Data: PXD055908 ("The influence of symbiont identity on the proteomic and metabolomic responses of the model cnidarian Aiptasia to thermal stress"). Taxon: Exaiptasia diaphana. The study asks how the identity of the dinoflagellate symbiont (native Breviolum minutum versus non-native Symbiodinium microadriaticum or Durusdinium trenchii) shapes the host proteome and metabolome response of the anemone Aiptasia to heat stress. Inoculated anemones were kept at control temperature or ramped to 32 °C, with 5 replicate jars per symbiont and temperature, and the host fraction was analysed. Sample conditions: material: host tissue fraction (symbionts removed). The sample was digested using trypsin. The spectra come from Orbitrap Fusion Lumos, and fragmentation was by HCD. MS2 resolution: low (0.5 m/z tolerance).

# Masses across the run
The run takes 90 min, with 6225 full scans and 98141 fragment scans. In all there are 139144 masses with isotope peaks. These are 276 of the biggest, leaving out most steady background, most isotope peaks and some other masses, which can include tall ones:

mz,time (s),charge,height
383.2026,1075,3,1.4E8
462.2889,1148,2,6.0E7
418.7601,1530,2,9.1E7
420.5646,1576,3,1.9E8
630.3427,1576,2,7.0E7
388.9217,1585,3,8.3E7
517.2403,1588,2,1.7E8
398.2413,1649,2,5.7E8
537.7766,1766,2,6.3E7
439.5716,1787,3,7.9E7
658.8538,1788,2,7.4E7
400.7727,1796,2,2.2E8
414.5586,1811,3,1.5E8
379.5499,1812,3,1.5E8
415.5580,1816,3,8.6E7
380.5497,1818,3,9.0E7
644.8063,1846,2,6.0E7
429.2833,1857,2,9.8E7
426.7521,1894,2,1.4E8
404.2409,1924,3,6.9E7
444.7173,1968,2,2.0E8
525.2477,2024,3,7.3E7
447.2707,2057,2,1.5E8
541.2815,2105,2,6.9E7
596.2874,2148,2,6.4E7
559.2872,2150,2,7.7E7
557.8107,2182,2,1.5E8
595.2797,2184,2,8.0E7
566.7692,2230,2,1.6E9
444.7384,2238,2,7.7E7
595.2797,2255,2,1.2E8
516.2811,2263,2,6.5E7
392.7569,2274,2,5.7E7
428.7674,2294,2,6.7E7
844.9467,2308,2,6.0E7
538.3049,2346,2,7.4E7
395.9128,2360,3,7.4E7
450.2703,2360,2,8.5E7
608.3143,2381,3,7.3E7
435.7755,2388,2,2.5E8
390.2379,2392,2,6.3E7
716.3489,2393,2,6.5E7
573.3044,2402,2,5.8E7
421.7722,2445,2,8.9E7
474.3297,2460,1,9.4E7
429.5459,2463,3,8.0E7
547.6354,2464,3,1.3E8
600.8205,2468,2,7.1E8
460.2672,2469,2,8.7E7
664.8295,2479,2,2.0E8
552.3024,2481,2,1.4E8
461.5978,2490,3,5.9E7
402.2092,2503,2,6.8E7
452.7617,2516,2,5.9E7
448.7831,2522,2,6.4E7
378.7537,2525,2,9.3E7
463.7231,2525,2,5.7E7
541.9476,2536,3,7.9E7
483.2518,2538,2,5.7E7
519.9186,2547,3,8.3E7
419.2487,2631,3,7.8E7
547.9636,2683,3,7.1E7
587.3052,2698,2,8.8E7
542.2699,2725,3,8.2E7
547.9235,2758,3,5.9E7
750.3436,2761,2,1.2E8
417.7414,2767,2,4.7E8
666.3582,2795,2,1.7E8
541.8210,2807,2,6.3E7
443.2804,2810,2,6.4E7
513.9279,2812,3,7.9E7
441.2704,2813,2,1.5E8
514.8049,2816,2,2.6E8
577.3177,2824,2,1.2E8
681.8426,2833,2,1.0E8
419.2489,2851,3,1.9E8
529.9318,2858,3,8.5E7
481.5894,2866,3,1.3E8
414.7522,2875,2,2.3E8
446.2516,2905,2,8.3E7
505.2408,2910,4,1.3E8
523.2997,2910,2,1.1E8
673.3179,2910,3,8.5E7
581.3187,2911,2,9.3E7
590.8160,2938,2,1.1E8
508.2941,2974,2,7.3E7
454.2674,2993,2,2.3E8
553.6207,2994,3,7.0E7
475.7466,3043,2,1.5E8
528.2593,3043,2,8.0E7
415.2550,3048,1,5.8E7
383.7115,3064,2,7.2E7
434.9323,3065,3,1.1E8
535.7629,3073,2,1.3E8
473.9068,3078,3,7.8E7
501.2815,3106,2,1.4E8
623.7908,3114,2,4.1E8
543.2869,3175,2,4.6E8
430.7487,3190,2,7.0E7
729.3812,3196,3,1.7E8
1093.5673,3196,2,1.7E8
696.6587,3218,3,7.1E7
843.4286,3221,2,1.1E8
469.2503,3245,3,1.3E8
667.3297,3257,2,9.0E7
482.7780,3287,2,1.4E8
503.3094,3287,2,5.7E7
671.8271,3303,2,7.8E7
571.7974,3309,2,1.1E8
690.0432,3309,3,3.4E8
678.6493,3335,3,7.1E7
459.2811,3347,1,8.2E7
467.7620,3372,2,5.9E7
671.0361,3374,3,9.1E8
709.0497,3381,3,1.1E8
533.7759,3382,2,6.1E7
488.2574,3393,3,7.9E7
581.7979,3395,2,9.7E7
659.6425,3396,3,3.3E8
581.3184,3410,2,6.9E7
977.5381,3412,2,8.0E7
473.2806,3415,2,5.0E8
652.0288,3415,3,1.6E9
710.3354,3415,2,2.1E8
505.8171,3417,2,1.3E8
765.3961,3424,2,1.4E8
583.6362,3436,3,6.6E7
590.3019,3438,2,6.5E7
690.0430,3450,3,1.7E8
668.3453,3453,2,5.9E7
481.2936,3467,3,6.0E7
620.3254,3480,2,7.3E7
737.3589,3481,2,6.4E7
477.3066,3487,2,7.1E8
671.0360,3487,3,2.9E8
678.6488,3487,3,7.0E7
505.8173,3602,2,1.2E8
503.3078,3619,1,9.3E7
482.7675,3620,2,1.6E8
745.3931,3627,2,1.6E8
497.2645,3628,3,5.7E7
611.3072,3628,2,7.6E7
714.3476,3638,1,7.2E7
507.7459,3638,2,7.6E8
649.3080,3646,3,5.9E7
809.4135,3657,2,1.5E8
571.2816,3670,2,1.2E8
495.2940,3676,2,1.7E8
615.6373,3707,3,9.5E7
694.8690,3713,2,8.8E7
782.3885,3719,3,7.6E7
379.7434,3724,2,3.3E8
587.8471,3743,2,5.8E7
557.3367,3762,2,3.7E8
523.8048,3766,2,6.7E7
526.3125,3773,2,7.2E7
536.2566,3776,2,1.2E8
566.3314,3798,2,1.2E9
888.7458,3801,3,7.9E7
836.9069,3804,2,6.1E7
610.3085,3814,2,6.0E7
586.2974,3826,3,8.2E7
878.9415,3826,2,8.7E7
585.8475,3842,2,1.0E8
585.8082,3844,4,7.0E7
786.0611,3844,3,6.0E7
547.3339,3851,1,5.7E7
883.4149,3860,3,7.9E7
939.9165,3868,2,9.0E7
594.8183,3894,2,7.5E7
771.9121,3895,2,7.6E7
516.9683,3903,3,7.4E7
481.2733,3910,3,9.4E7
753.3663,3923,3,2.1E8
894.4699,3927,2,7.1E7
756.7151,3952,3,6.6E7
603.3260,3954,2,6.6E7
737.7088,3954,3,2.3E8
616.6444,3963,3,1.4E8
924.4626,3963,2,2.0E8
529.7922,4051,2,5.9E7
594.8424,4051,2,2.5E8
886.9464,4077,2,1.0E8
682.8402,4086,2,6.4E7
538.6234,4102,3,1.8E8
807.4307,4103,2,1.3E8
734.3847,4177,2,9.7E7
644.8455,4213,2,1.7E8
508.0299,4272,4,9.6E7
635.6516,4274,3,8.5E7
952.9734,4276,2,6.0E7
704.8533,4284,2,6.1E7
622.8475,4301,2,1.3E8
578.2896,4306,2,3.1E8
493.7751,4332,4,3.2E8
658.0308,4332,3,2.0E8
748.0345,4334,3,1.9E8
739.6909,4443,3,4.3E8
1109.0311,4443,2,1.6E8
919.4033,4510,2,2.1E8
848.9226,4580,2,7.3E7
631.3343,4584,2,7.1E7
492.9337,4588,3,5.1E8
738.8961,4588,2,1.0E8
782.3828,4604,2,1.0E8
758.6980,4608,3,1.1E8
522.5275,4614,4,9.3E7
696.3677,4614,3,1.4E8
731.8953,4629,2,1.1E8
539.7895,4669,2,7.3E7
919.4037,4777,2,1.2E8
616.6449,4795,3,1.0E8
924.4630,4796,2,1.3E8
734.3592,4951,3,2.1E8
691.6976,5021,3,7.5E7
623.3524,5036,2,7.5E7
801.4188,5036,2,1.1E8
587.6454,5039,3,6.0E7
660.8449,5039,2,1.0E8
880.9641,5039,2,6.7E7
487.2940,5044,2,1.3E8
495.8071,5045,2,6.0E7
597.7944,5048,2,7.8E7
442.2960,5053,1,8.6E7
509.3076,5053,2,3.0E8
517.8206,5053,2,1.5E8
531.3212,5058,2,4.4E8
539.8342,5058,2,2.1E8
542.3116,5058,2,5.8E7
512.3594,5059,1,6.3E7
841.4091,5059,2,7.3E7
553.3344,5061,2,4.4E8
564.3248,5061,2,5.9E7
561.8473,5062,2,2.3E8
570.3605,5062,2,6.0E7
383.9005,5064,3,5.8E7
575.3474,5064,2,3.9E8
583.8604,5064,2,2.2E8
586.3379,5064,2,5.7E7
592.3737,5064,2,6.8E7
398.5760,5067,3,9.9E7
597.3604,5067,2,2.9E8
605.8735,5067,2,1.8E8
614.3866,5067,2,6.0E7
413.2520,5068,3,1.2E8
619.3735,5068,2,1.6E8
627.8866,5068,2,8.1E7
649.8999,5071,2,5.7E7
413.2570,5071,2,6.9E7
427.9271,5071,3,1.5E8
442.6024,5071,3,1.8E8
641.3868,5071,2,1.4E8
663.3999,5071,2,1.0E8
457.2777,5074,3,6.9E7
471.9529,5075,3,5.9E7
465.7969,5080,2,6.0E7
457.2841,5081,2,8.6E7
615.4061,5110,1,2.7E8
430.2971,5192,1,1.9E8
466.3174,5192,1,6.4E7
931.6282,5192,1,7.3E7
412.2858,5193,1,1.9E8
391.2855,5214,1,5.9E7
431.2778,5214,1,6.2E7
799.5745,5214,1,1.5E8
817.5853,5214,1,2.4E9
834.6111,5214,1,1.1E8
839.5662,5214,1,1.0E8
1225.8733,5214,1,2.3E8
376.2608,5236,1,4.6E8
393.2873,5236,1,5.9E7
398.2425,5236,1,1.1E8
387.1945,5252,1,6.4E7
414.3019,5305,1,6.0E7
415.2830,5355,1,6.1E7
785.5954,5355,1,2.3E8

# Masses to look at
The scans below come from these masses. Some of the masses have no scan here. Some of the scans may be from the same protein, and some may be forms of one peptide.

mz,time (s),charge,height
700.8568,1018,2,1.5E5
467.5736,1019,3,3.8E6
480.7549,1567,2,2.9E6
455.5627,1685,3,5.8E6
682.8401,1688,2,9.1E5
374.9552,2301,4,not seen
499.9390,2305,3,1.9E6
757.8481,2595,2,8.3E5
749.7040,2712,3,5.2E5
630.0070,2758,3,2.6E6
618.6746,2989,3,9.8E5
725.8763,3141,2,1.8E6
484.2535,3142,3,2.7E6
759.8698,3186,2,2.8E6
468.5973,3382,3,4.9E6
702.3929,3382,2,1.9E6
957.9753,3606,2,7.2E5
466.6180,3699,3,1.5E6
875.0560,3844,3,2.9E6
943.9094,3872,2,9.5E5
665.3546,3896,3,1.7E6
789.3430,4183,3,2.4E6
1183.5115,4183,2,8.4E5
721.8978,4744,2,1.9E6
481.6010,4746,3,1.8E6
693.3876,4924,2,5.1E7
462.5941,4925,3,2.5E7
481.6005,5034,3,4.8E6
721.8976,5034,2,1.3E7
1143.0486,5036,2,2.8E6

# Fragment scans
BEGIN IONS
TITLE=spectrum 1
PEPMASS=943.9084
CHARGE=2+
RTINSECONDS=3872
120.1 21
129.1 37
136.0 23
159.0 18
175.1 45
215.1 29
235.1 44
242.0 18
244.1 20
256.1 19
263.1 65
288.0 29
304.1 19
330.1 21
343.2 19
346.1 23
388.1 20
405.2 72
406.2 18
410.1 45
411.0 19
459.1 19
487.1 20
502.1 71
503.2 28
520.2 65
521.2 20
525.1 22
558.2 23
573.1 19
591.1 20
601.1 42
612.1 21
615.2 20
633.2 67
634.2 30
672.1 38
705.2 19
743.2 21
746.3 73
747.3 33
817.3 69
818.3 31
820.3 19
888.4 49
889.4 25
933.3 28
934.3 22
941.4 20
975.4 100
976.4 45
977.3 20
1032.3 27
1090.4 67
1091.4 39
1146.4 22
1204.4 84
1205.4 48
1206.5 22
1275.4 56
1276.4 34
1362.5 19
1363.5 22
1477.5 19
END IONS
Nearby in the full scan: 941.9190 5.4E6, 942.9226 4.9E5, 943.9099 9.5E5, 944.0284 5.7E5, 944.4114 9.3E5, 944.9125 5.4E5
Annotated peaks: {"175.1": "y1", "304.1": "y2", "405.2": "y3", "520.2": "y4", "633.2": "y5", "746.3": "y6", "817.3": "y7", "888.4": "y8", "975.4": "y9", "1090.4": "y10", "1204.4": "y11", "1275.4": "y12", "1362.5": "y13", "1477.5": "y14", "263.1": "b2", "410.1": "b3", "525.1": "b4", "612.1": "b5", "388.1": "y3-17", "615.2": "y5-18", "235.1": "a2", "120.1": "imm F", "406.2": "y3 M+1", "521.2": "y4 M+1", "634.2": "y5 M+1", "747.3": "y6 M+1", "818.3": "y7 M+1", "889.4": "y8 M+1", "976.4": "y9 M+1", "1091.4": "y10 M+1", "1205.4": "y11 M+1", "1276.4": "y12 M+1"}
Peptide: DFM[+15.9949]DSANDSAALLDTER
How sure: secure

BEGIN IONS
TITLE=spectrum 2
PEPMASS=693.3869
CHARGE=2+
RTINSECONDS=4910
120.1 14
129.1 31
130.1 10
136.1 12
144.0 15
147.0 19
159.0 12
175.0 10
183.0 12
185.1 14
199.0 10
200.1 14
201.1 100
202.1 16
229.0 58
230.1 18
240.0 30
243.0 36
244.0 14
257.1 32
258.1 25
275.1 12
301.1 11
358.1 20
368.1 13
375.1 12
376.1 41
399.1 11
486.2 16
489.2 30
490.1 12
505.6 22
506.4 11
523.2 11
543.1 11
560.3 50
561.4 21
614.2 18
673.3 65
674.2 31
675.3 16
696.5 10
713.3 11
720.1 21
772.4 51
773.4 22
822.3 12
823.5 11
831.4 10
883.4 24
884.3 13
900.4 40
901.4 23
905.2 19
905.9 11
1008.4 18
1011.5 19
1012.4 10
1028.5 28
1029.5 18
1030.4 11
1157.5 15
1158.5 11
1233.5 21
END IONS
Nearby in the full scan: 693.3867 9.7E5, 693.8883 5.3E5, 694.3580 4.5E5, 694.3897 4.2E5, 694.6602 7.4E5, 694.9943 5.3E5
Annotated peaks: {"147.0": "y1", "275.1": "y2", "376.1": "y3", "489.2": "y4", "560.3": "y5", "673.3": "y6", "772.4": "y7", "900.4": "y8", "1028.5": "y9", "1157.5": "y10", "229.0": "b2", "358.1": "b3", "486.2": "b4", "614.2": "b5", "713.3": "b6", "129.1": "y1-18", "257.1": "y2-18", "883.4": "y8-17", "1011.5": "y9-17", "201.1": "a2", "490.1": "y4 M+1", "561.4": "y5 M+1", "674.2": "y6 M+1", "773.4": "y7 M+1", "884.3": "y8-17 M+1", "901.4": "y8 M+1", "1012.4": "y9-17 M+1", "1029.5": "y9 M+1", "1158.5": "y10 M+1"}
Peptide: DLEQQVLALTQK
How sure: secure

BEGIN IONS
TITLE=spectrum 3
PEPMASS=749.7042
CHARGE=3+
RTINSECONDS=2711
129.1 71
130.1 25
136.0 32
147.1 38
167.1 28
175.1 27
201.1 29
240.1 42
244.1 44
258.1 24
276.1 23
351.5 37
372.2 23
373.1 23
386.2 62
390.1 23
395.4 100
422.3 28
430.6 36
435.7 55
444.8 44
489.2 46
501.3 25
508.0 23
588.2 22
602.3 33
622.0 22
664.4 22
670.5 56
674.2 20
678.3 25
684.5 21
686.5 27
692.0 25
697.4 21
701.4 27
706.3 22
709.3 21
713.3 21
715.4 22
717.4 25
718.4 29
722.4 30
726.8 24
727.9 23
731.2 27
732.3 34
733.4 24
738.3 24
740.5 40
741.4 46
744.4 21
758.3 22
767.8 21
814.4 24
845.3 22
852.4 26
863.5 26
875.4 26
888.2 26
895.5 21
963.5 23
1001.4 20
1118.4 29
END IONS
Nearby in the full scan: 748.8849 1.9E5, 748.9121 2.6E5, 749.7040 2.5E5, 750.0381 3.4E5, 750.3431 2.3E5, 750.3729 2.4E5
Annotated peaks: {"147.1": "y1", "390.1": "y3", "489.2": "y4", "602.3": "y5", "715.4": "y6", "875.4": "y7", "1118.4": "y9", "588.2": "b4", "351.5": "b5^2+", "395.4": "b6^2+", "888.2": "b7", "444.8": "b7^2+", "1001.4": "b8", "501.3": "b8^2+", "129.1": "y1-18", "372.2": "y3-18", "373.1": "y3-17", "697.4": "y6-18", "814.4": "b13-18^2+", "167.1": "a1"}
Peptide: H[+57.0215]QQHNSVLQNEC[+57.0215]LIVQDK
How sure: outside chance
Close rivals: HQQH[+57.0215]NSVLQNEC[+57.0215]LIVQDK [outside chance]; [+57.0215]-HQQHNSVLQNEC[+57.0215]LIVQDK [outside chance]
The fragments leave the site open.

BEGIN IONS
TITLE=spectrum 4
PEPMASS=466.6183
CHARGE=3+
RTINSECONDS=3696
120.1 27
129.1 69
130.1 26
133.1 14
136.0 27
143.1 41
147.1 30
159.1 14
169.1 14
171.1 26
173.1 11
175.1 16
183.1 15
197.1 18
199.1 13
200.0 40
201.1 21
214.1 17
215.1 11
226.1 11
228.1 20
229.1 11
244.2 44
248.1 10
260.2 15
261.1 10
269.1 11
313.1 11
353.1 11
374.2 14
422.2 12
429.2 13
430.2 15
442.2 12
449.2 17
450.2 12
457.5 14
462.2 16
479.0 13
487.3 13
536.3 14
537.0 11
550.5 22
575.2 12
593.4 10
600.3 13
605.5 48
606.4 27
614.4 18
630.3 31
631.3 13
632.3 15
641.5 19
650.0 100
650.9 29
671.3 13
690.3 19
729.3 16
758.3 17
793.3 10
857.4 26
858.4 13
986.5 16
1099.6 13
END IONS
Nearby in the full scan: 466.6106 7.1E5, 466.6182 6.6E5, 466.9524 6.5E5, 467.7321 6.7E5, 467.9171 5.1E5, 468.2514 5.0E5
Annotated peaks: {"147.1": "y1", "260.2": "y2", "374.2": "y3", "487.3": "y4", "244.2": "y4^2+", "600.3": "y5", "729.3": "y6", "857.4": "y7", "429.2": "y7^2+", "986.5": "y8", "1099.6": "y9", "550.5": "y9^2+", "614.4": "y10^2+", "650.0": "y11^2+", "171.1": "b2", "129.1": "y1-18", "605.5": "y10-18^2+", "143.1": "a2", "858.4": "y7 M+1"}
Peptide: VAQLEKELLNLK
How sure: secure

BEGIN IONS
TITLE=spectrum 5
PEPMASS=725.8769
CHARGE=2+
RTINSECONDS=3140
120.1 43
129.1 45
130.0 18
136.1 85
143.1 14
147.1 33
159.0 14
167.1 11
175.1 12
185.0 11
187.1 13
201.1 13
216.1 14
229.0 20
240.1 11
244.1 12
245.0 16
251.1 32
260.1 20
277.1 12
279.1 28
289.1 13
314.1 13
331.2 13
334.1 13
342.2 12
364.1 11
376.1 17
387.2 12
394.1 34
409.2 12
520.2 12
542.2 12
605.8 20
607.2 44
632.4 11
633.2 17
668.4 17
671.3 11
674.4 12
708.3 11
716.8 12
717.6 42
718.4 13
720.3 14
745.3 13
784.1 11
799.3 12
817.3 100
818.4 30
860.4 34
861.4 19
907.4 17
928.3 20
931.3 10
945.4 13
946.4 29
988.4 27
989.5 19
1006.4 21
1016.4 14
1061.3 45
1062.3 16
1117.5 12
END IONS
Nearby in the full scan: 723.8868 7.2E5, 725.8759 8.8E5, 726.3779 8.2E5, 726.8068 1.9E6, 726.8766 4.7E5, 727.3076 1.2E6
Annotated peaks: {"147.1": "y1", "260.1": "y2", "331.2": "y3", "674.4": "y6", "745.3": "y7", "860.4": "y8", "988.4": "y9", "1117.5": "y10", "668.4": "y12^2+", "187.1": "b2", "334.1": "b3", "129.1": "y1-18", "314.1": "y3-17", "159.0": "a2", "716.8": "parent-18^2+", "717.6": "parent-17^2+", "120.1": "imm F", "861.4": "y8 M+1", "989.5": "y9 M+1"}
Peptide: DAFEKDATIEALK
How sure: secure

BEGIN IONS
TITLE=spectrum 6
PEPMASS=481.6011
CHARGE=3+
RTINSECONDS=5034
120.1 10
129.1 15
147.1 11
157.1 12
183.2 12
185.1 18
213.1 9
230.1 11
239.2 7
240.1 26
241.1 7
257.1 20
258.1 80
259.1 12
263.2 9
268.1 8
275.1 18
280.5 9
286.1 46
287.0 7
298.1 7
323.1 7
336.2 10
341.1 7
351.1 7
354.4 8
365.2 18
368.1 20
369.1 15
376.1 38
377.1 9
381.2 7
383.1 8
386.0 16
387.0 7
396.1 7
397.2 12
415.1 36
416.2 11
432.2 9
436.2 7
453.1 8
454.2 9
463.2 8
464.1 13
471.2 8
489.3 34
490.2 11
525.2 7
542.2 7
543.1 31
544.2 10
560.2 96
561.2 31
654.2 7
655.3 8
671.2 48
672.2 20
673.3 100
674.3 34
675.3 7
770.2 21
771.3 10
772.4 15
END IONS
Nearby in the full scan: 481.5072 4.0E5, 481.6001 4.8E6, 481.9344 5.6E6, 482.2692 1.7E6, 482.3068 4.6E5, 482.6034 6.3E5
Against scan 2, the neutral mass is about 57.02 Da heavier. The peaks in common include that scan's y1, y2, y3, y4, y5, y6 and y7. Shifted by that mass: scan 2's b2 to 286.1, b3 to 415.1, b4 to 543.1, b5 to 671.2, b6 to 770.2.
Annotated peaks: {"147.1": "y1", "275.1": "y2", "376.1": "y3", "489.3": "y4", "560.2": "y5", "673.3": "y6", "772.4": "y7", "286.1": "b2", "415.1": "b3", "543.1": "b4", "671.2": "b5", "770.2": "b6", "257.1": "y2-18", "471.2": "y4-18", "542.2": "y5-18", "655.3": "y6-18", "268.1": "b2-18", "397.2": "b3-18", "654.2": "b5-17", "258.1": "a2", "377.1": "y3 M+1", "416.2": "b3 M+1", "490.2": "y4 M+1", "544.2": "b4 M+1", "561.2": "y5 M+1", "672.2": "b5 M+1", "674.3": "y6 M+1", "771.3": "b6 M+1"}
Peptide: [+57.0215]-DLEQQVLALTQK
How sure: uncertain
Close rivals: D[+57.0215]LEQQVLALTQK [outside chance]
The fragments leave the site open.

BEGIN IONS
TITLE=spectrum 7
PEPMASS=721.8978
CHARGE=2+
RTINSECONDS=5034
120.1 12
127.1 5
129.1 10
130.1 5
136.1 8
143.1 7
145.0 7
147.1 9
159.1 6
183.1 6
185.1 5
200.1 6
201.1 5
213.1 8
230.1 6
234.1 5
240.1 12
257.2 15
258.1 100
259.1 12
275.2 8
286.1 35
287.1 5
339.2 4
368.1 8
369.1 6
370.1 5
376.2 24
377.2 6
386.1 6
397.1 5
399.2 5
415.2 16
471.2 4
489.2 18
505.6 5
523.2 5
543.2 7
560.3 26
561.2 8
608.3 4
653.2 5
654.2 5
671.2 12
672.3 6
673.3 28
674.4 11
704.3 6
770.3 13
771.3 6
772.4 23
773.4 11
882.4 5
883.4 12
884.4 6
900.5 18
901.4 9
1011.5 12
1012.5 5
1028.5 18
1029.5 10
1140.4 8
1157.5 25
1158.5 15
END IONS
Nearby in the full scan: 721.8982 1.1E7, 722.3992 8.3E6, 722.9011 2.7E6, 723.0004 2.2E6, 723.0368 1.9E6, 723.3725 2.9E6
Annotated peaks: {"147.1": "y1", "275.2": "y2", "376.2": "y3", "489.2": "y4", "560.3": "y5", "673.3": "y6", "772.4": "y7", "900.5": "y8", "1028.5": "y9", "1157.5": "y10", "286.1": "b2", "415.2": "b3", "671.2": "b5", "770.3": "b6", "883.4": "b7", "129.1": "y1-18", "471.2": "y4-18", "882.4": "y8-18", "1011.5": "y9-17", "397.1": "b3-18", "653.2": "b5-18", "145.0": "a1", "258.1": "a2", "377.2": "y3 M+1", "561.2": "y5 M+1", "672.3": "b5 M+1", "674.4": "y6 M+1", "771.3": "b6 M+1", "773.4": "y7 M+1", "884.4": "b7 M+1", "901.4": "y8 M+1", "1012.5": "y9-17 M+1", "1029.5": "y9 M+1", "1158.5": "y10 M+1"}
Peptide: [+57.0215]-DLEQQVLALTQK
How sure: uncertain
Close rivals: D[+57.0215]LEQQVLALTQK [outside chance]
The fragments leave the site open.

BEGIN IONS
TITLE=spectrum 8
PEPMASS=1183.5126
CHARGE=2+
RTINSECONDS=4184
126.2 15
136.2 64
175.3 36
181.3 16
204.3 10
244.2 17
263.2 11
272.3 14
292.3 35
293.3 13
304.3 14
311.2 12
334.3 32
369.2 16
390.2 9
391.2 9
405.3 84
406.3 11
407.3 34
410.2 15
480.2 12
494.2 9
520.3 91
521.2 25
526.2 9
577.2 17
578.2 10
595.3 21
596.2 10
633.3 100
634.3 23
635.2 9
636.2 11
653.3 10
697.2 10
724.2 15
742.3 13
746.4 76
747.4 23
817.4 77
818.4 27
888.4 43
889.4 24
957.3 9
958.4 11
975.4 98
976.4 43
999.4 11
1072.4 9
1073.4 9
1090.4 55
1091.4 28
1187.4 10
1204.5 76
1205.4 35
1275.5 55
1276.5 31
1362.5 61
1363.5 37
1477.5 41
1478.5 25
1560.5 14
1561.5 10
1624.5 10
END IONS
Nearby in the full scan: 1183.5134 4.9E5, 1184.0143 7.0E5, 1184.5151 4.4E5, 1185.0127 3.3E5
Compared with scan 1, this peptide measures about 479.21 Da heavier. The peaks in common include scan 1's y7, y8, y9, y10, y11, y12, y13 and y14. Moved by the same mass: scan 1's b2 to 742.3 (b6 here).
Annotated peaks: {"304.3": "y2", "405.3": "y3", "520.3": "y4", "633.3": "y5", "746.4": "y6", "817.4": "y7", "888.4": "y8", "975.4": "y9", "1090.4": "y10", "1204.5": "y11", "1275.5": "y12", "1362.5": "y13", "1477.5": "y14", "1624.5": "y15", "480.2": "b4", "595.3": "b5", "742.3": "b6", "958.4": "y9-17", "1072.4": "y10-18", "1187.4": "y11-17", "577.2": "b5-18", "724.2": "b6-18", "136.2": "imm Y", "406.3": "y3 M+1", "521.2": "y4 M+1", "596.2": "b5 M+1", "634.3": "y5 M+1", "747.4": "y6 M+1", "818.4": "y7 M+1", "976.4": "y9 M+1", "1205.4": "y11 M+1", "1363.5": "y13 M+1"}
Peptide: TSYQDFM[+15.9949]DSANDSAALLDTER
How sure: secure

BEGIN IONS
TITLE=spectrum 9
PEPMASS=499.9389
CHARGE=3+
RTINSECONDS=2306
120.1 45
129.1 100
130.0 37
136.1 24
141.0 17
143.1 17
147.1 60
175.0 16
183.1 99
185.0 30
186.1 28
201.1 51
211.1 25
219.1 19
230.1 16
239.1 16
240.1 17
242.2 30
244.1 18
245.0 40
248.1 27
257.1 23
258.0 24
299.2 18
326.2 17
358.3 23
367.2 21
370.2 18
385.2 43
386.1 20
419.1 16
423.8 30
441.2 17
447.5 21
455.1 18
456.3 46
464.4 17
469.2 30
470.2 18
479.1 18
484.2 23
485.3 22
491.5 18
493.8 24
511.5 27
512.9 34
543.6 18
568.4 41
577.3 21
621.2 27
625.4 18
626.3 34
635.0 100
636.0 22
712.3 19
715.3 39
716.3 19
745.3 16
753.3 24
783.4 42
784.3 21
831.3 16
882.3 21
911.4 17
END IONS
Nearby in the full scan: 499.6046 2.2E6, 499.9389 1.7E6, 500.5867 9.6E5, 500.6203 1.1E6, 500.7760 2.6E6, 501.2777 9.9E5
Annotated peaks: {"147.1": "y1", "248.1": "y2", "385.2": "y3", "484.2": "y4", "712.3": "y6", "783.4": "y7", "911.4": "y8", "456.3": "y8^2+", "512.9": "y9^2+", "577.3": "y10^2+", "635.0": "y11^2+", "625.4": "b11^2+", "129.1": "y1-18", "230.1": "y2-18", "367.2": "y3-18", "211.1": "b2-18", "455.1": "b4-18", "201.1": "a2", "493.8": "parent-18^3+", "784.3": "y7 M+1"}
Peptide: EVDELKADLVHTK as its M+1 isotope
How sure: secure

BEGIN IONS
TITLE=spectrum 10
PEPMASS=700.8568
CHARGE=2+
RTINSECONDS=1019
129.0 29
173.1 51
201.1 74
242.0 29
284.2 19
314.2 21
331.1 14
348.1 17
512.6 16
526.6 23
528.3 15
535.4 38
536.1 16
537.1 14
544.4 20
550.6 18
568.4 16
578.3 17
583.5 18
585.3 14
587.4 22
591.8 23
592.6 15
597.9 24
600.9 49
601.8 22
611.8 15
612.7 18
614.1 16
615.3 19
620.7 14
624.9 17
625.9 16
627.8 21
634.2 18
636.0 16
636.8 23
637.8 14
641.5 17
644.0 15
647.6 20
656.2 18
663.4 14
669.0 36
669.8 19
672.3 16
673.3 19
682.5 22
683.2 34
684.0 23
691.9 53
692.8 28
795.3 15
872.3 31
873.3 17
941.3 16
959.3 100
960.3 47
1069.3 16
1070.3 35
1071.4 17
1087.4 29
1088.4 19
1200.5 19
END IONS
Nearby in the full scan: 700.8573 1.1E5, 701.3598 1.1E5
Annotated peaks: {"284.2": "y2", "656.2": "y5", "872.3": "y7", "959.3": "y8", "1087.4": "y9", "544.4": "y9^2+", "1200.5": "y10", "600.9": "y10^2+", "201.1": "b2", "314.2": "b3", "129.0": "y1-18", "941.3": "y8-18", "535.4": "y9-18^2+", "173.1": "a2", "691.9": "parent-18^2+", "873.3": "y7 M+1", "960.3": "y8 M+1", "1088.4": "y9 M+1"}
Peptide: SLLQSSEDEKHK
How sure: secure

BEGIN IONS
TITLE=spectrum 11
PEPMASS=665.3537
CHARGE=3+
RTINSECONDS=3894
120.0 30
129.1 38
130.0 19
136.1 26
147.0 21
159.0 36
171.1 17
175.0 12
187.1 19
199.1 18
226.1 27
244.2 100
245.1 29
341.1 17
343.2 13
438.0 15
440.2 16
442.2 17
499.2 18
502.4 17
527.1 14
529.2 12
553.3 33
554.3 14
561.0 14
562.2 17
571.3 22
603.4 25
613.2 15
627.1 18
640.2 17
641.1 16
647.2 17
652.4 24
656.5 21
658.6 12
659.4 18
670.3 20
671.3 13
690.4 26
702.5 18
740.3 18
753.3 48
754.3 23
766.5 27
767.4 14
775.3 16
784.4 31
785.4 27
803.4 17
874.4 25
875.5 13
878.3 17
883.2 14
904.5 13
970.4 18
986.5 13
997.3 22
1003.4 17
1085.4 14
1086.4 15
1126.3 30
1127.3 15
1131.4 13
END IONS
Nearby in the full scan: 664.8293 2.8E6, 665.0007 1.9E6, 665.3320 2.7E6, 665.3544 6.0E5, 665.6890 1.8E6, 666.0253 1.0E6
Against scan 5, this peptide measures about 543.30 Da heavier. The peaks in common include scan 5's b2 and y1. Moved by the same mass: scan 5's y2 to 803.4 (y7 here), y3 to 874.4 (y8 here).
Annotated peaks: {"147.0": "y1", "562.2": "y5", "690.4": "y6", "803.4": "y7", "874.4": "y8", "1003.4": "y9", "502.4": "y9^2+", "702.5": "y13^2+", "766.5": "y14^2+", "904.5": "y16^2+", "187.1": "b2", "878.3": "b8", "561.0": "b10^2+", "129.1": "y1-18", "159.0": "a2", "659.4": "parent-18^3+", "120.0": "imm F", "875.5": "y8 M+1"}
Peptide: DAFEKDATIEALKSQLSK
How sure: secure

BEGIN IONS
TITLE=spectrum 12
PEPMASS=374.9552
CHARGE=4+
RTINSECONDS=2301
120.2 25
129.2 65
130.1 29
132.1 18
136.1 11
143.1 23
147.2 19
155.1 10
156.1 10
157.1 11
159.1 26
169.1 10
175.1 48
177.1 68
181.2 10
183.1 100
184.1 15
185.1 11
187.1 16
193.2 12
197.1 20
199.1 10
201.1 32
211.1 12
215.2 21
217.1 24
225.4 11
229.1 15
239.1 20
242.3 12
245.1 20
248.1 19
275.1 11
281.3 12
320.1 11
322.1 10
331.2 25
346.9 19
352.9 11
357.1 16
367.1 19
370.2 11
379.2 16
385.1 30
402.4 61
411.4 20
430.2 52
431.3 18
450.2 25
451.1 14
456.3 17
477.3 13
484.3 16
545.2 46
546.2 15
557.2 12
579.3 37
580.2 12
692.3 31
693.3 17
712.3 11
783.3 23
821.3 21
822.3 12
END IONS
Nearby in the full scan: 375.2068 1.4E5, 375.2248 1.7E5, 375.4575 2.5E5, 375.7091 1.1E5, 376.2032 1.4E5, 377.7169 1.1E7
Annotated peaks: {"147.2": "y1", "248.1": "y2", "385.1": "y3", "484.3": "y4", "712.3": "y6", "783.3": "y7", "456.3": "y8^2+", "229.1": "b2", "129.2": "y1-18", "211.1": "b2-18", "201.1": "a2"}
Peptide: EVDELKADLVHTK
How sure: secure

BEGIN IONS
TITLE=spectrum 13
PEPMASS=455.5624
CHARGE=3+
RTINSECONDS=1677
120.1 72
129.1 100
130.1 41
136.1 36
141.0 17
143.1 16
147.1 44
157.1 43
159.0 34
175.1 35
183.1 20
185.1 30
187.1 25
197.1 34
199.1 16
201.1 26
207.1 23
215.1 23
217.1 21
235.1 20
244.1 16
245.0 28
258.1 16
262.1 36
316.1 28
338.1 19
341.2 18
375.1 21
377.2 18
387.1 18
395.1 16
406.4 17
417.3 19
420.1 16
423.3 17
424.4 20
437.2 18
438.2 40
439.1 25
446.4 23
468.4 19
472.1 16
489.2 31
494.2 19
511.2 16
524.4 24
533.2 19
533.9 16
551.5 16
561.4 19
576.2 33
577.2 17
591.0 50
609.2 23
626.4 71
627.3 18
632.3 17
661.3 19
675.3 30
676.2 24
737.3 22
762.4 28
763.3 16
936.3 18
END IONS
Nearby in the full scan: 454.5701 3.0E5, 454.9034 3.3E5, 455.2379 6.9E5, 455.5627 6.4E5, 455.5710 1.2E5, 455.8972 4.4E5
Annotated peaks: {"147.1": "y1", "423.3": "y3", "494.2": "y4", "609.2": "y5", "737.3": "y6", "936.3": "y8", "533.2": "y9^2+", "591.0": "y10^2+", "626.4": "y11^2+", "185.1": "b2", "129.1": "y1-18", "258.1": "y2-18", "157.1": "a2", "472.1": "b9^2+ or a5", "120.1": "imm F"}
Peptide: LADEAQKDAFEK
How sure: secure

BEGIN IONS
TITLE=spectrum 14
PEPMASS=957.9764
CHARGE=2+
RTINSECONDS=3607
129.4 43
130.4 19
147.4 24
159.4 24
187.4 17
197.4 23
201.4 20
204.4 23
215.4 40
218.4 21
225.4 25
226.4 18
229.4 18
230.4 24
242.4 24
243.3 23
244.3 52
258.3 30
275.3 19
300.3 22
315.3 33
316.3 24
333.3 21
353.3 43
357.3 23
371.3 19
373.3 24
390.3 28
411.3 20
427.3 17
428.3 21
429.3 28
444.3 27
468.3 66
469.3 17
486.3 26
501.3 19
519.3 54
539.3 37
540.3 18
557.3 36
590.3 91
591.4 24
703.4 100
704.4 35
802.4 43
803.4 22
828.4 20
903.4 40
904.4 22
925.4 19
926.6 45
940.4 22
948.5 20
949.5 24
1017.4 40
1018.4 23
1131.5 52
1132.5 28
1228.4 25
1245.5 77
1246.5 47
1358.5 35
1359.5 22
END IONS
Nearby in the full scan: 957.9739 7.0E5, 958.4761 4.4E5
Annotated peaks: {"333.3": "y3", "519.3": "y4", "590.3": "y5", "703.4": "y6", "802.4": "y7", "903.4": "y8", "1017.4": "y9", "1131.5": "y10", "1245.5": "y11", "1358.5": "y12", "371.3": "b3", "486.3": "b4", "557.3": "b5", "1228.4": "y11-17", "468.3": "b4-18", "539.3": "b5-18", "540.3": "b5-18 M+1", "591.4": "y5 M+1", "704.4": "y6 M+1", "803.4": "y7 M+1", "904.4": "y8 M+1", "1018.4": "y9 M+1", "1132.5": "y10 M+1", "1246.5": "y11 M+1", "1359.5": "y12 M+1"}
Peptide: ELQDALNNNTVLAE[+57.0215]DAK
How sure: uncertain
Close rivals: ELQDALNNNTVLAED[+57.0215]AK [outside chance]
The fragments leave the site open.

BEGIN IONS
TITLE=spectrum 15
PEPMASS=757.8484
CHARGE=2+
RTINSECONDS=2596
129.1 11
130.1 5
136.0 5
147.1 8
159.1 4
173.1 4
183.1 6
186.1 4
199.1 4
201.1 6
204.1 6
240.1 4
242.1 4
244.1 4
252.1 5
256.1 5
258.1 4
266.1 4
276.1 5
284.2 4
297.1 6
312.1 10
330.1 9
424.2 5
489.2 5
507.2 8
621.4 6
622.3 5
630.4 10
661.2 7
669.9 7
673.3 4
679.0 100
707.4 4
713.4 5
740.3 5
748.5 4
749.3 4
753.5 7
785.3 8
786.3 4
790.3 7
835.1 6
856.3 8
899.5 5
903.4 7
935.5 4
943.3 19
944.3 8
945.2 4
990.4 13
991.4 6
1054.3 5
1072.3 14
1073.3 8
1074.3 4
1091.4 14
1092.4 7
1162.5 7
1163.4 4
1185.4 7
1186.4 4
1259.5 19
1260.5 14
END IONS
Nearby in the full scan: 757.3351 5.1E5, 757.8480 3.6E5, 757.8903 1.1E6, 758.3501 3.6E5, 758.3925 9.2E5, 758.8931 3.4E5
Annotated peaks: {"147.1": "y1", "507.2": "y4", "785.3": "y6", "856.3": "y7", "943.3": "y8", "1072.3": "y9", "1185.4": "y10", "201.1": "b2", "330.1": "b3", "129.1": "y1-18", "489.2": "y4-18", "1054.3": "y9-18", "183.1": "b2-18", "312.1": "b3-18", "990.4": "b9-18", "173.1": "a2", "136.0": "imm Y", "786.3": "y6 M+1", "944.3": "y8 M+1", "991.4": "b9-18 M+1", "1073.3": "y9 M+1", "1186.4": "y10 M+1"}
Peptide: ISELESAYDSSE[+57.0215]K
How sure: outside chance
Close rivals: ISELESAYD[+57.0215]SSEK [outside chance]
The fragments leave the site open.

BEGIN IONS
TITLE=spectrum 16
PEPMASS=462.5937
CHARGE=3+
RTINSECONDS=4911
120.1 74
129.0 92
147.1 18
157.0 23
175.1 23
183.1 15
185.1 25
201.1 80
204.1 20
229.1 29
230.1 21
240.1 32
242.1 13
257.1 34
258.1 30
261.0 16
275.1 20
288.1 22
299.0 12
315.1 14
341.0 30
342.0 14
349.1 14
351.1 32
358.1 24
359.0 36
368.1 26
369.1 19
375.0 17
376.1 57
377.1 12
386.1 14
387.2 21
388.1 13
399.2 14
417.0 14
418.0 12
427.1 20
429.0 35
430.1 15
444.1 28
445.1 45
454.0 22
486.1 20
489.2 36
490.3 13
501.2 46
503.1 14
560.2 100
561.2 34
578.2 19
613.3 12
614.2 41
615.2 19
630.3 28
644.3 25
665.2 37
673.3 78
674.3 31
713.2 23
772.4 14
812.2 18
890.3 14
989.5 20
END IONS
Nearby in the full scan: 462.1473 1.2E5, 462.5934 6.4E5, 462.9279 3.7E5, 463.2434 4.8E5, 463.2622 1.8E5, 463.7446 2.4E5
The same neutral mass as scan 2, in a different charge state and at about the same time. The peaks in common include that scan's b6, y1, y2, y3, y4, y5, y6 and y7.
Annotated peaks: {"147.1": "y1", "275.1": "y2", "376.1": "y3", "489.2": "y4", "560.2": "y5", "673.3": "y6", "772.4": "y7", "387.2": "y7^2+", "229.1": "b2", "358.1": "b3", "486.1": "b4", "614.2": "b5", "713.2": "b6", "129.0": "y1-18", "257.1": "y2-18", "201.1": "a2", "377.1": "y3 M+1", "490.3": "y4 M+1", "561.2": "y5 M+1", "615.2": "b5 M+1", "674.3": "y6 M+1"}
Peptide: DLEQQVLALTQK
How sure: secure

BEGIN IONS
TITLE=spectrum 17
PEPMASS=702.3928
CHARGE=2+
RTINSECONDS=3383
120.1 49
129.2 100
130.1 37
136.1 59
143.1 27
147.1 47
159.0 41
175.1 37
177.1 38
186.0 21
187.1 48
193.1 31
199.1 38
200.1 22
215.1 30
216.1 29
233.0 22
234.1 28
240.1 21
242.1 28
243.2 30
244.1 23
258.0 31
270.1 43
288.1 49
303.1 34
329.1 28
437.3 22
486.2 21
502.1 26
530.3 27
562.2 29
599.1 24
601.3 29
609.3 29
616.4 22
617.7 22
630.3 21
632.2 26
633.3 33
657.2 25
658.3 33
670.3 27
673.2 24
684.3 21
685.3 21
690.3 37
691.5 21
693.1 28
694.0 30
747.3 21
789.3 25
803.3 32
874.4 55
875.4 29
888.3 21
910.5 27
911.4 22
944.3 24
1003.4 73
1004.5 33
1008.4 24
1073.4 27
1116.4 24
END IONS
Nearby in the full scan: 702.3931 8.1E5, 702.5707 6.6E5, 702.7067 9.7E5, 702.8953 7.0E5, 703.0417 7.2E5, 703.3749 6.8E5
Compared with scan 11, the neutral mass is about 590.27 Da lighter. The peaks in common include scan 11's b2, y1, y5, y6, y7, y8 and y9. Moved by the same mass, divided by the ion's charge: scan 11's b8 to 288.1 (b3 here), y16^2+ to 609.3 (y11^2+ here).
Annotated peaks: {"147.1": "y1", "234.1": "y2", "562.2": "y5", "690.3": "y6", "803.3": "y7", "874.4": "y8", "1003.4": "y9", "1116.4": "y10", "609.3": "y11^2+", "187.1": "b2", "288.1": "b3", "530.3": "b5", "601.3": "b6", "129.2": "y1-18", "329.1": "y3-18", "270.1": "b3-18", "159.0": "a2", "502.1": "a5 or y9^2+", "691.5": "y6 M+1", "875.4": "y8 M+1", "1004.5": "y9 M+1"}
Peptide: DATIEALKSQLSK
How sure: secure

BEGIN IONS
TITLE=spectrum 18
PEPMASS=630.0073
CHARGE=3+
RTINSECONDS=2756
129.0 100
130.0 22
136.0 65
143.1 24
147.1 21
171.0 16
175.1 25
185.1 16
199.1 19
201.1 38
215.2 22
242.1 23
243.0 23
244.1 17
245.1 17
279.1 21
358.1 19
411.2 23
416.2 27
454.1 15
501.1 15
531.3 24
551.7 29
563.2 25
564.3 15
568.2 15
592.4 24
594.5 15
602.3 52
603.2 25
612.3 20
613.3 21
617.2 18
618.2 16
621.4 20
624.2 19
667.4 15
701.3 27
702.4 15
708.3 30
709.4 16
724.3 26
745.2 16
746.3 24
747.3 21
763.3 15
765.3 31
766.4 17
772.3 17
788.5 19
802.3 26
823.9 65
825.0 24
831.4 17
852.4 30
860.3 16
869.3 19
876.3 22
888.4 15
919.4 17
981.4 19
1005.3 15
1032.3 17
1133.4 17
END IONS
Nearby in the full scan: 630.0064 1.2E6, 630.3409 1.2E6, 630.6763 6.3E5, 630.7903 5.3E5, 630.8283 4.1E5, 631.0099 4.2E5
Annotated peaks: {"147.1": "y1", "416.2": "y3", "531.3": "y4", "602.3": "y5", "701.3": "y6", "802.3": "y7", "1133.4": "y10", "667.4": "y12^2+", "788.5": "y14^2+", "823.9": "y15^2+", "888.4": "y16^2+", "242.1": "b2", "129.0": "y1-18", "624.2": "parent-18^3+", "603.2": "y5 M+1", "702.4": "y6 M+1"}
Peptide: LKAELEASDETVADLRK
How sure: secure

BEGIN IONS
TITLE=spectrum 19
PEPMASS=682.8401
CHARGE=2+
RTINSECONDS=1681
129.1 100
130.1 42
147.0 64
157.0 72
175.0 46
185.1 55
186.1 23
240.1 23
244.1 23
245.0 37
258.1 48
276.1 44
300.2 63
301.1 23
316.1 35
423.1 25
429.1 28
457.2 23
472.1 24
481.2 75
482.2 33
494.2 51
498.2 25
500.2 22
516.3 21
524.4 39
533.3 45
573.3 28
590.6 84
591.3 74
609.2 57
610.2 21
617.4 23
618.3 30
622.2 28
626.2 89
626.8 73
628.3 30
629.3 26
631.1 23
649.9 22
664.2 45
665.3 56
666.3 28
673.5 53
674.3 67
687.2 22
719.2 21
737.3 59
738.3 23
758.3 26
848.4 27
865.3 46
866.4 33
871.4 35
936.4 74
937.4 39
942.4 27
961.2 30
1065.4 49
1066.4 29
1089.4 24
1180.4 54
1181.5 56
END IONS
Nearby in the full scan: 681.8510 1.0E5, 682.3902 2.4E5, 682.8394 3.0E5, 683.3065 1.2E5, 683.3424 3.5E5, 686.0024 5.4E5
The same neutral mass as scan 13, at another charge and at about the same time. Recurring here: that scan's y3, y4, y5, y6, y8, y9^2+, y10^2+ and y11^2+.
Annotated peaks: {"147.0": "y1", "276.1": "y2", "423.1": "y3", "494.2": "y4", "609.2": "y5", "737.3": "y6", "865.3": "y7", "936.4": "y8", "1065.4": "y9", "533.3": "y9^2+", "1180.4": "y10", "590.6": "y10^2+", "626.2": "y11^2+", "185.1": "b2", "300.2": "b3", "429.1": "b4", "500.2": "b5", "628.3": "b6", "871.4": "b8", "942.4": "b9", "1089.4": "b10", "129.1": "y1-18", "719.2": "y6-18", "848.4": "y7-17", "617.4": "y11-18^2+", "157.0": "a2", "472.1": "a5", "673.5": "parent-18^2+", "866.4": "y7 M+1", "937.4": "y8 M+1", "1066.4": "y9 M+1"}
Peptide: LADEAQKDAFEK
How sure: secure

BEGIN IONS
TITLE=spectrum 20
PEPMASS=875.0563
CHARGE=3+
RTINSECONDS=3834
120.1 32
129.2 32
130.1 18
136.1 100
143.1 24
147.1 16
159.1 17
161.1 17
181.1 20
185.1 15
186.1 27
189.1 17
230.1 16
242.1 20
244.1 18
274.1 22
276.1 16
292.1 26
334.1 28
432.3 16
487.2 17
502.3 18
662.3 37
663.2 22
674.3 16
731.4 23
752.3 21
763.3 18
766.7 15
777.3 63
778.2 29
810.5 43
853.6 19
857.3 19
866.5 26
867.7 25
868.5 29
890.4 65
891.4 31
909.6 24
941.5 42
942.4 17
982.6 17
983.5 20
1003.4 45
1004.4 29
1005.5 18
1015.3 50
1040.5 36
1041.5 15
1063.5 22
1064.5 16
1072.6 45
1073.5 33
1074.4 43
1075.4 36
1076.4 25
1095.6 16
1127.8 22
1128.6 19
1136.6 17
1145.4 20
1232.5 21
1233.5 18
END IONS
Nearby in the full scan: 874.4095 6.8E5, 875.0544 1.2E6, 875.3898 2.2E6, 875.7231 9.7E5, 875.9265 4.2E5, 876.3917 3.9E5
Compared with scan 8, this peptide measures about 257.14 Da heavier. Moved by the same mass: scan 8's y3 to 662.3 (y5 here), y4 to 777.3 (y6 here), y5 to 890.4 (y7 here), y6 to 1003.4 (y8 here), y7 to 1074.4 (y9 here).
Annotated peaks: {"147.1": "y1", "276.1": "y2", "432.3": "y3", "662.3": "y5", "777.3": "y6", "890.4": "y7", "1003.4": "y8", "502.3": "y8^2+", "1074.4": "y9", "1232.5": "y11", "674.3": "y12^2+", "731.4": "y13^2+", "810.5": "y15^2+", "941.5": "y17^2+", "1015.3": "y18^2+", "1072.6": "y19^2+", "1136.6": "y20^2+", "189.1": "b2", "334.1": "b3-18", "161.1": "a2", "1145.4": "y10 or b10-17", "120.1": "imm F", "136.1": "imm Y", "778.2": "y6 M+1", "891.4": "y7 M+1", "1004.4": "y8 M+1", "1075.4": "y9 M+1", "1233.5": "y11 M+1"}
Peptide: TSYQDFM[+15.9949]DSANDSAALLDTEREK
How sure: secure

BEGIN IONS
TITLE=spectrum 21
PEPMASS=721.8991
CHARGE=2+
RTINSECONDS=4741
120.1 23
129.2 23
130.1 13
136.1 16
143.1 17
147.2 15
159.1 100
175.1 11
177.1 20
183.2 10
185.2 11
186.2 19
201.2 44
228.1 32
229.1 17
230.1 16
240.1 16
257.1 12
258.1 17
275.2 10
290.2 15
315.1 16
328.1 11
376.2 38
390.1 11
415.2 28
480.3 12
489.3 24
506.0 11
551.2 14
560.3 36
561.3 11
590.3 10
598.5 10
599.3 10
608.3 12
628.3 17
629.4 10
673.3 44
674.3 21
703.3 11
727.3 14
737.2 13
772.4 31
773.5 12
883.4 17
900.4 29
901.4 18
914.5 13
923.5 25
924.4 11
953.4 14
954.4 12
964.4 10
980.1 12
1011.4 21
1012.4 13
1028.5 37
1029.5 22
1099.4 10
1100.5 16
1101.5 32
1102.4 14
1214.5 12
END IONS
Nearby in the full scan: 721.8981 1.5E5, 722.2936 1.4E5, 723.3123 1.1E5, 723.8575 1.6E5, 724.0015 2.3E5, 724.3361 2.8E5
Relative to scan 16, the neutral mass is about 57.02 Da heavier. Shared peaks include scan 16's y1, y2, y3, y4, y5, y6 and y7. Moved by the same mass: that scan's b3 to 415.2.
Annotated peaks: {"147.2": "y1", "275.2": "y2", "376.2": "y3", "489.3": "y4", "560.3": "y5", "673.3": "y6", "772.4": "y7", "900.4": "y8", "1028.5": "y9", "1214.5": "y10", "415.2": "b3", "883.4": "b7", "257.1": "y2-18", "258.1": "y2-17", "201.2": "a2", "561.3": "y5 M+1", "674.3": "y6 M+1", "773.5": "y7 M+1", "901.4": "y8 M+1", "1029.5": "y9 M+1"}
Peptide: DLE[+57.0215]QQVLALTQK
How sure: probable

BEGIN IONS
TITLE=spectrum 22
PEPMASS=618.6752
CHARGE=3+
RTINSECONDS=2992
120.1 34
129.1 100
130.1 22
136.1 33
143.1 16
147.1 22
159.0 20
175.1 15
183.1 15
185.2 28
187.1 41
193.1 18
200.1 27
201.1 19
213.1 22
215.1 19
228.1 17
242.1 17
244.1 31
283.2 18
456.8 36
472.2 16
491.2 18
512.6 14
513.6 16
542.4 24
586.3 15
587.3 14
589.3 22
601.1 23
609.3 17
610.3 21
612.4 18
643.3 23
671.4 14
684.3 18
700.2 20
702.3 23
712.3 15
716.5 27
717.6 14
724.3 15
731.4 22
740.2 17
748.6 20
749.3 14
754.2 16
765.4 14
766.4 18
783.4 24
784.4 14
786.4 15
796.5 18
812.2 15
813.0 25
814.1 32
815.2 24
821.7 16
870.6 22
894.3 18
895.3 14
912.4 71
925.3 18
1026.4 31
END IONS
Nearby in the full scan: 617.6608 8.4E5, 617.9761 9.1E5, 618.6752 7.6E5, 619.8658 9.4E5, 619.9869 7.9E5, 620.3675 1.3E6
Annotated peaks: {"147.1": "y1", "712.3": "y6", "783.4": "y7", "684.3": "y12^2+", "813.0": "y14^2+", "870.6": "y15^2+", "700.2": "b6", "129.1": "y1-18", "765.4": "y7-18", "766.4": "y7-17", "612.4": "parent-18^3+", "784.4": "y7 M+1"}
Peptide: LDKEVDELKADLVHTK as its M+1 isotope
How sure: secure

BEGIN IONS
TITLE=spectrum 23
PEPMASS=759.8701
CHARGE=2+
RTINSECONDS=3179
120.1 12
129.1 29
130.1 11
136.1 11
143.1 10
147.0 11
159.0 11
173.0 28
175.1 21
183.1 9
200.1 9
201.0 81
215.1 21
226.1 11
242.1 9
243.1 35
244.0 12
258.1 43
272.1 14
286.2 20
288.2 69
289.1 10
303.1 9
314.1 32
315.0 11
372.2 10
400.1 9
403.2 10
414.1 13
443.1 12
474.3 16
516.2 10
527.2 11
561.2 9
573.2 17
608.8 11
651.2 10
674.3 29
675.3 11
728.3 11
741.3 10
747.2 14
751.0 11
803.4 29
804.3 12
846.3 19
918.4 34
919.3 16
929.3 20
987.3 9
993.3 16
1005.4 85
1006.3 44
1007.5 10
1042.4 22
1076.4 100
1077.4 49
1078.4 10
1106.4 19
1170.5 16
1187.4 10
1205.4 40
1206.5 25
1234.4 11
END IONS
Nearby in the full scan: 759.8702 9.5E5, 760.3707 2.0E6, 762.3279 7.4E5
Annotated peaks: {"175.1": "y1", "288.2": "y2", "403.2": "y3", "474.3": "y4", "674.3": "y6", "803.4": "y7", "918.4": "y8", "1005.4": "y9", "1076.4": "y10", "1205.4": "y11", "201.0": "b2", "314.1": "b3", "443.1": "b4", "1187.4": "y11-18", "183.1": "b2-18", "173.0": "a2", "286.2": "a3", "573.2": "y5 or a6", "751.0": "parent-18^2+", "675.3": "y6 M+1", "804.3": "y7 M+1", "919.3": "y8 M+1", "1006.3": "y9 M+1", "1077.4": "y10 M+1", "1206.5": "y11 M+1"}
Peptide: AELEASDETVADLR
How sure: secure

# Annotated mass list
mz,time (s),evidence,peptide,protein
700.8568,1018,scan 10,SLLQSSEDEKHK,Uncharacterized protein (A0A913WWE5)
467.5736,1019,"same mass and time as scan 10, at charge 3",SLLQSSEDEKHK,Uncharacterized protein (A0A913WWE5)
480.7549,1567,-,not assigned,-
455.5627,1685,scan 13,LADEAQKDAFEK,Uncharacterized protein (A0A913WWE5)
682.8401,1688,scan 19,LADEAQKDAFEK,Uncharacterized protein (A0A913WWE5)
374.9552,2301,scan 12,EVDELKADLVHTK,Uncharacterized protein (A0A913WWE5)
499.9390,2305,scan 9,EVDELKADLVHTK as its M+1 isotope,Uncharacterized protein (A0A913WWE5)
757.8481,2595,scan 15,ISELESAYDSSE[+57.0215]K (only a guess),"Uncharacterized protein (A0A913WWE5), if the peptide is right"
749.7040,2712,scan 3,H[+57.0215]QQHNSVLQNEC[+57.0215]LIVQDK (only a guess),"Uncharacterized protein (A0A913WWE5), if the peptide is right"
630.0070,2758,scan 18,LKAELEASDETVADLRK,Uncharacterized protein (A0A913WWE5)
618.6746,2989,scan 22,LDKEVDELKADLVHTK as its M+1 isotope,Uncharacterized protein (A0A913WWE5)
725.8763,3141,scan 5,DAFEKDATIEALK,Uncharacterized protein (A0A913WWE5)
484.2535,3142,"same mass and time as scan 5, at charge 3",DAFEKDATIEALK,Uncharacterized protein (A0A913WWE5)
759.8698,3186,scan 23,AELEASDETVADLR,Uncharacterized protein (A0A913WWE5)
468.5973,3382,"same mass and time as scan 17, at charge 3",DATIEALKSQLSK,Uncharacterized protein (A0A913WWE5)
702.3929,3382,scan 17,DATIEALKSQLSK,Uncharacterized protein (A0A913WWE5)
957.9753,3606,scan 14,ELQDALNNNTVLAE[+57.0215]DAK (only a guess),"Uncharacterized protein (A0A913WWE5), if the peptide is right"
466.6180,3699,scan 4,VAQLEKELLNLK,Uncharacterized protein (A0A913WWE5)
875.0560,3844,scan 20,TSYQDFM[+15.9949]DSANDSAALLDTEREK,Uncharacterized protein (A0A913WWE5)
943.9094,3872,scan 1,DFM[+15.9949]DSANDSAALLDTER,Uncharacterized protein (A0A913WWE5)
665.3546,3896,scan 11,DAFEKDATIEALKSQLSK,Uncharacterized protein (A0A913WWE5)
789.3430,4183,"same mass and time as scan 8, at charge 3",TSYQDFM[+15.9949]DSANDSAALLDTER,Uncharacterized protein (A0A913WWE5)
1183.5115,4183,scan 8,TSYQDFM[+15.9949]DSANDSAALLDTER,Uncharacterized protein (A0A913WWE5)
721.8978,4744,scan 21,DLE[+57.0215]QQVLALTQK,Uncharacterized protein (A0A913WWE5)
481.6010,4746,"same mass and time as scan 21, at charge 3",DLE[+57.0215]QQVLALTQK,Uncharacterized protein (A0A913WWE5)
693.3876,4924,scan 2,DLEQQVLALTQK,Uncharacterized protein (A0A913WWE5)
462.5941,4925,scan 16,DLEQQVLALTQK,Uncharacterized protein (A0A913WWE5)
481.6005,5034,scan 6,[+57.0215]-DLEQQVLALTQK (uncertain),"Uncharacterized protein (A0A913WWE5), if the peptide is right"
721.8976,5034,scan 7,[+57.0215]-DLEQQVLALTQK (only a guess),"Uncharacterized protein (A0A913WWE5), if the peptide is right"
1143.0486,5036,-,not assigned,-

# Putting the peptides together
- Scans 1, 2, 4, 5, 8, 9, 10, 11, 12, 13, 16, 17, 18, 19, 20, 21, 22 and 23: 14 peptides of Uncharacterized protein (A0A913WWE5). These scans cover residues 669-680, 729-781, 826-860 and 880-896 of its 2825 residues. Scans 3, 6, 7, 14 and 15 may belong here too.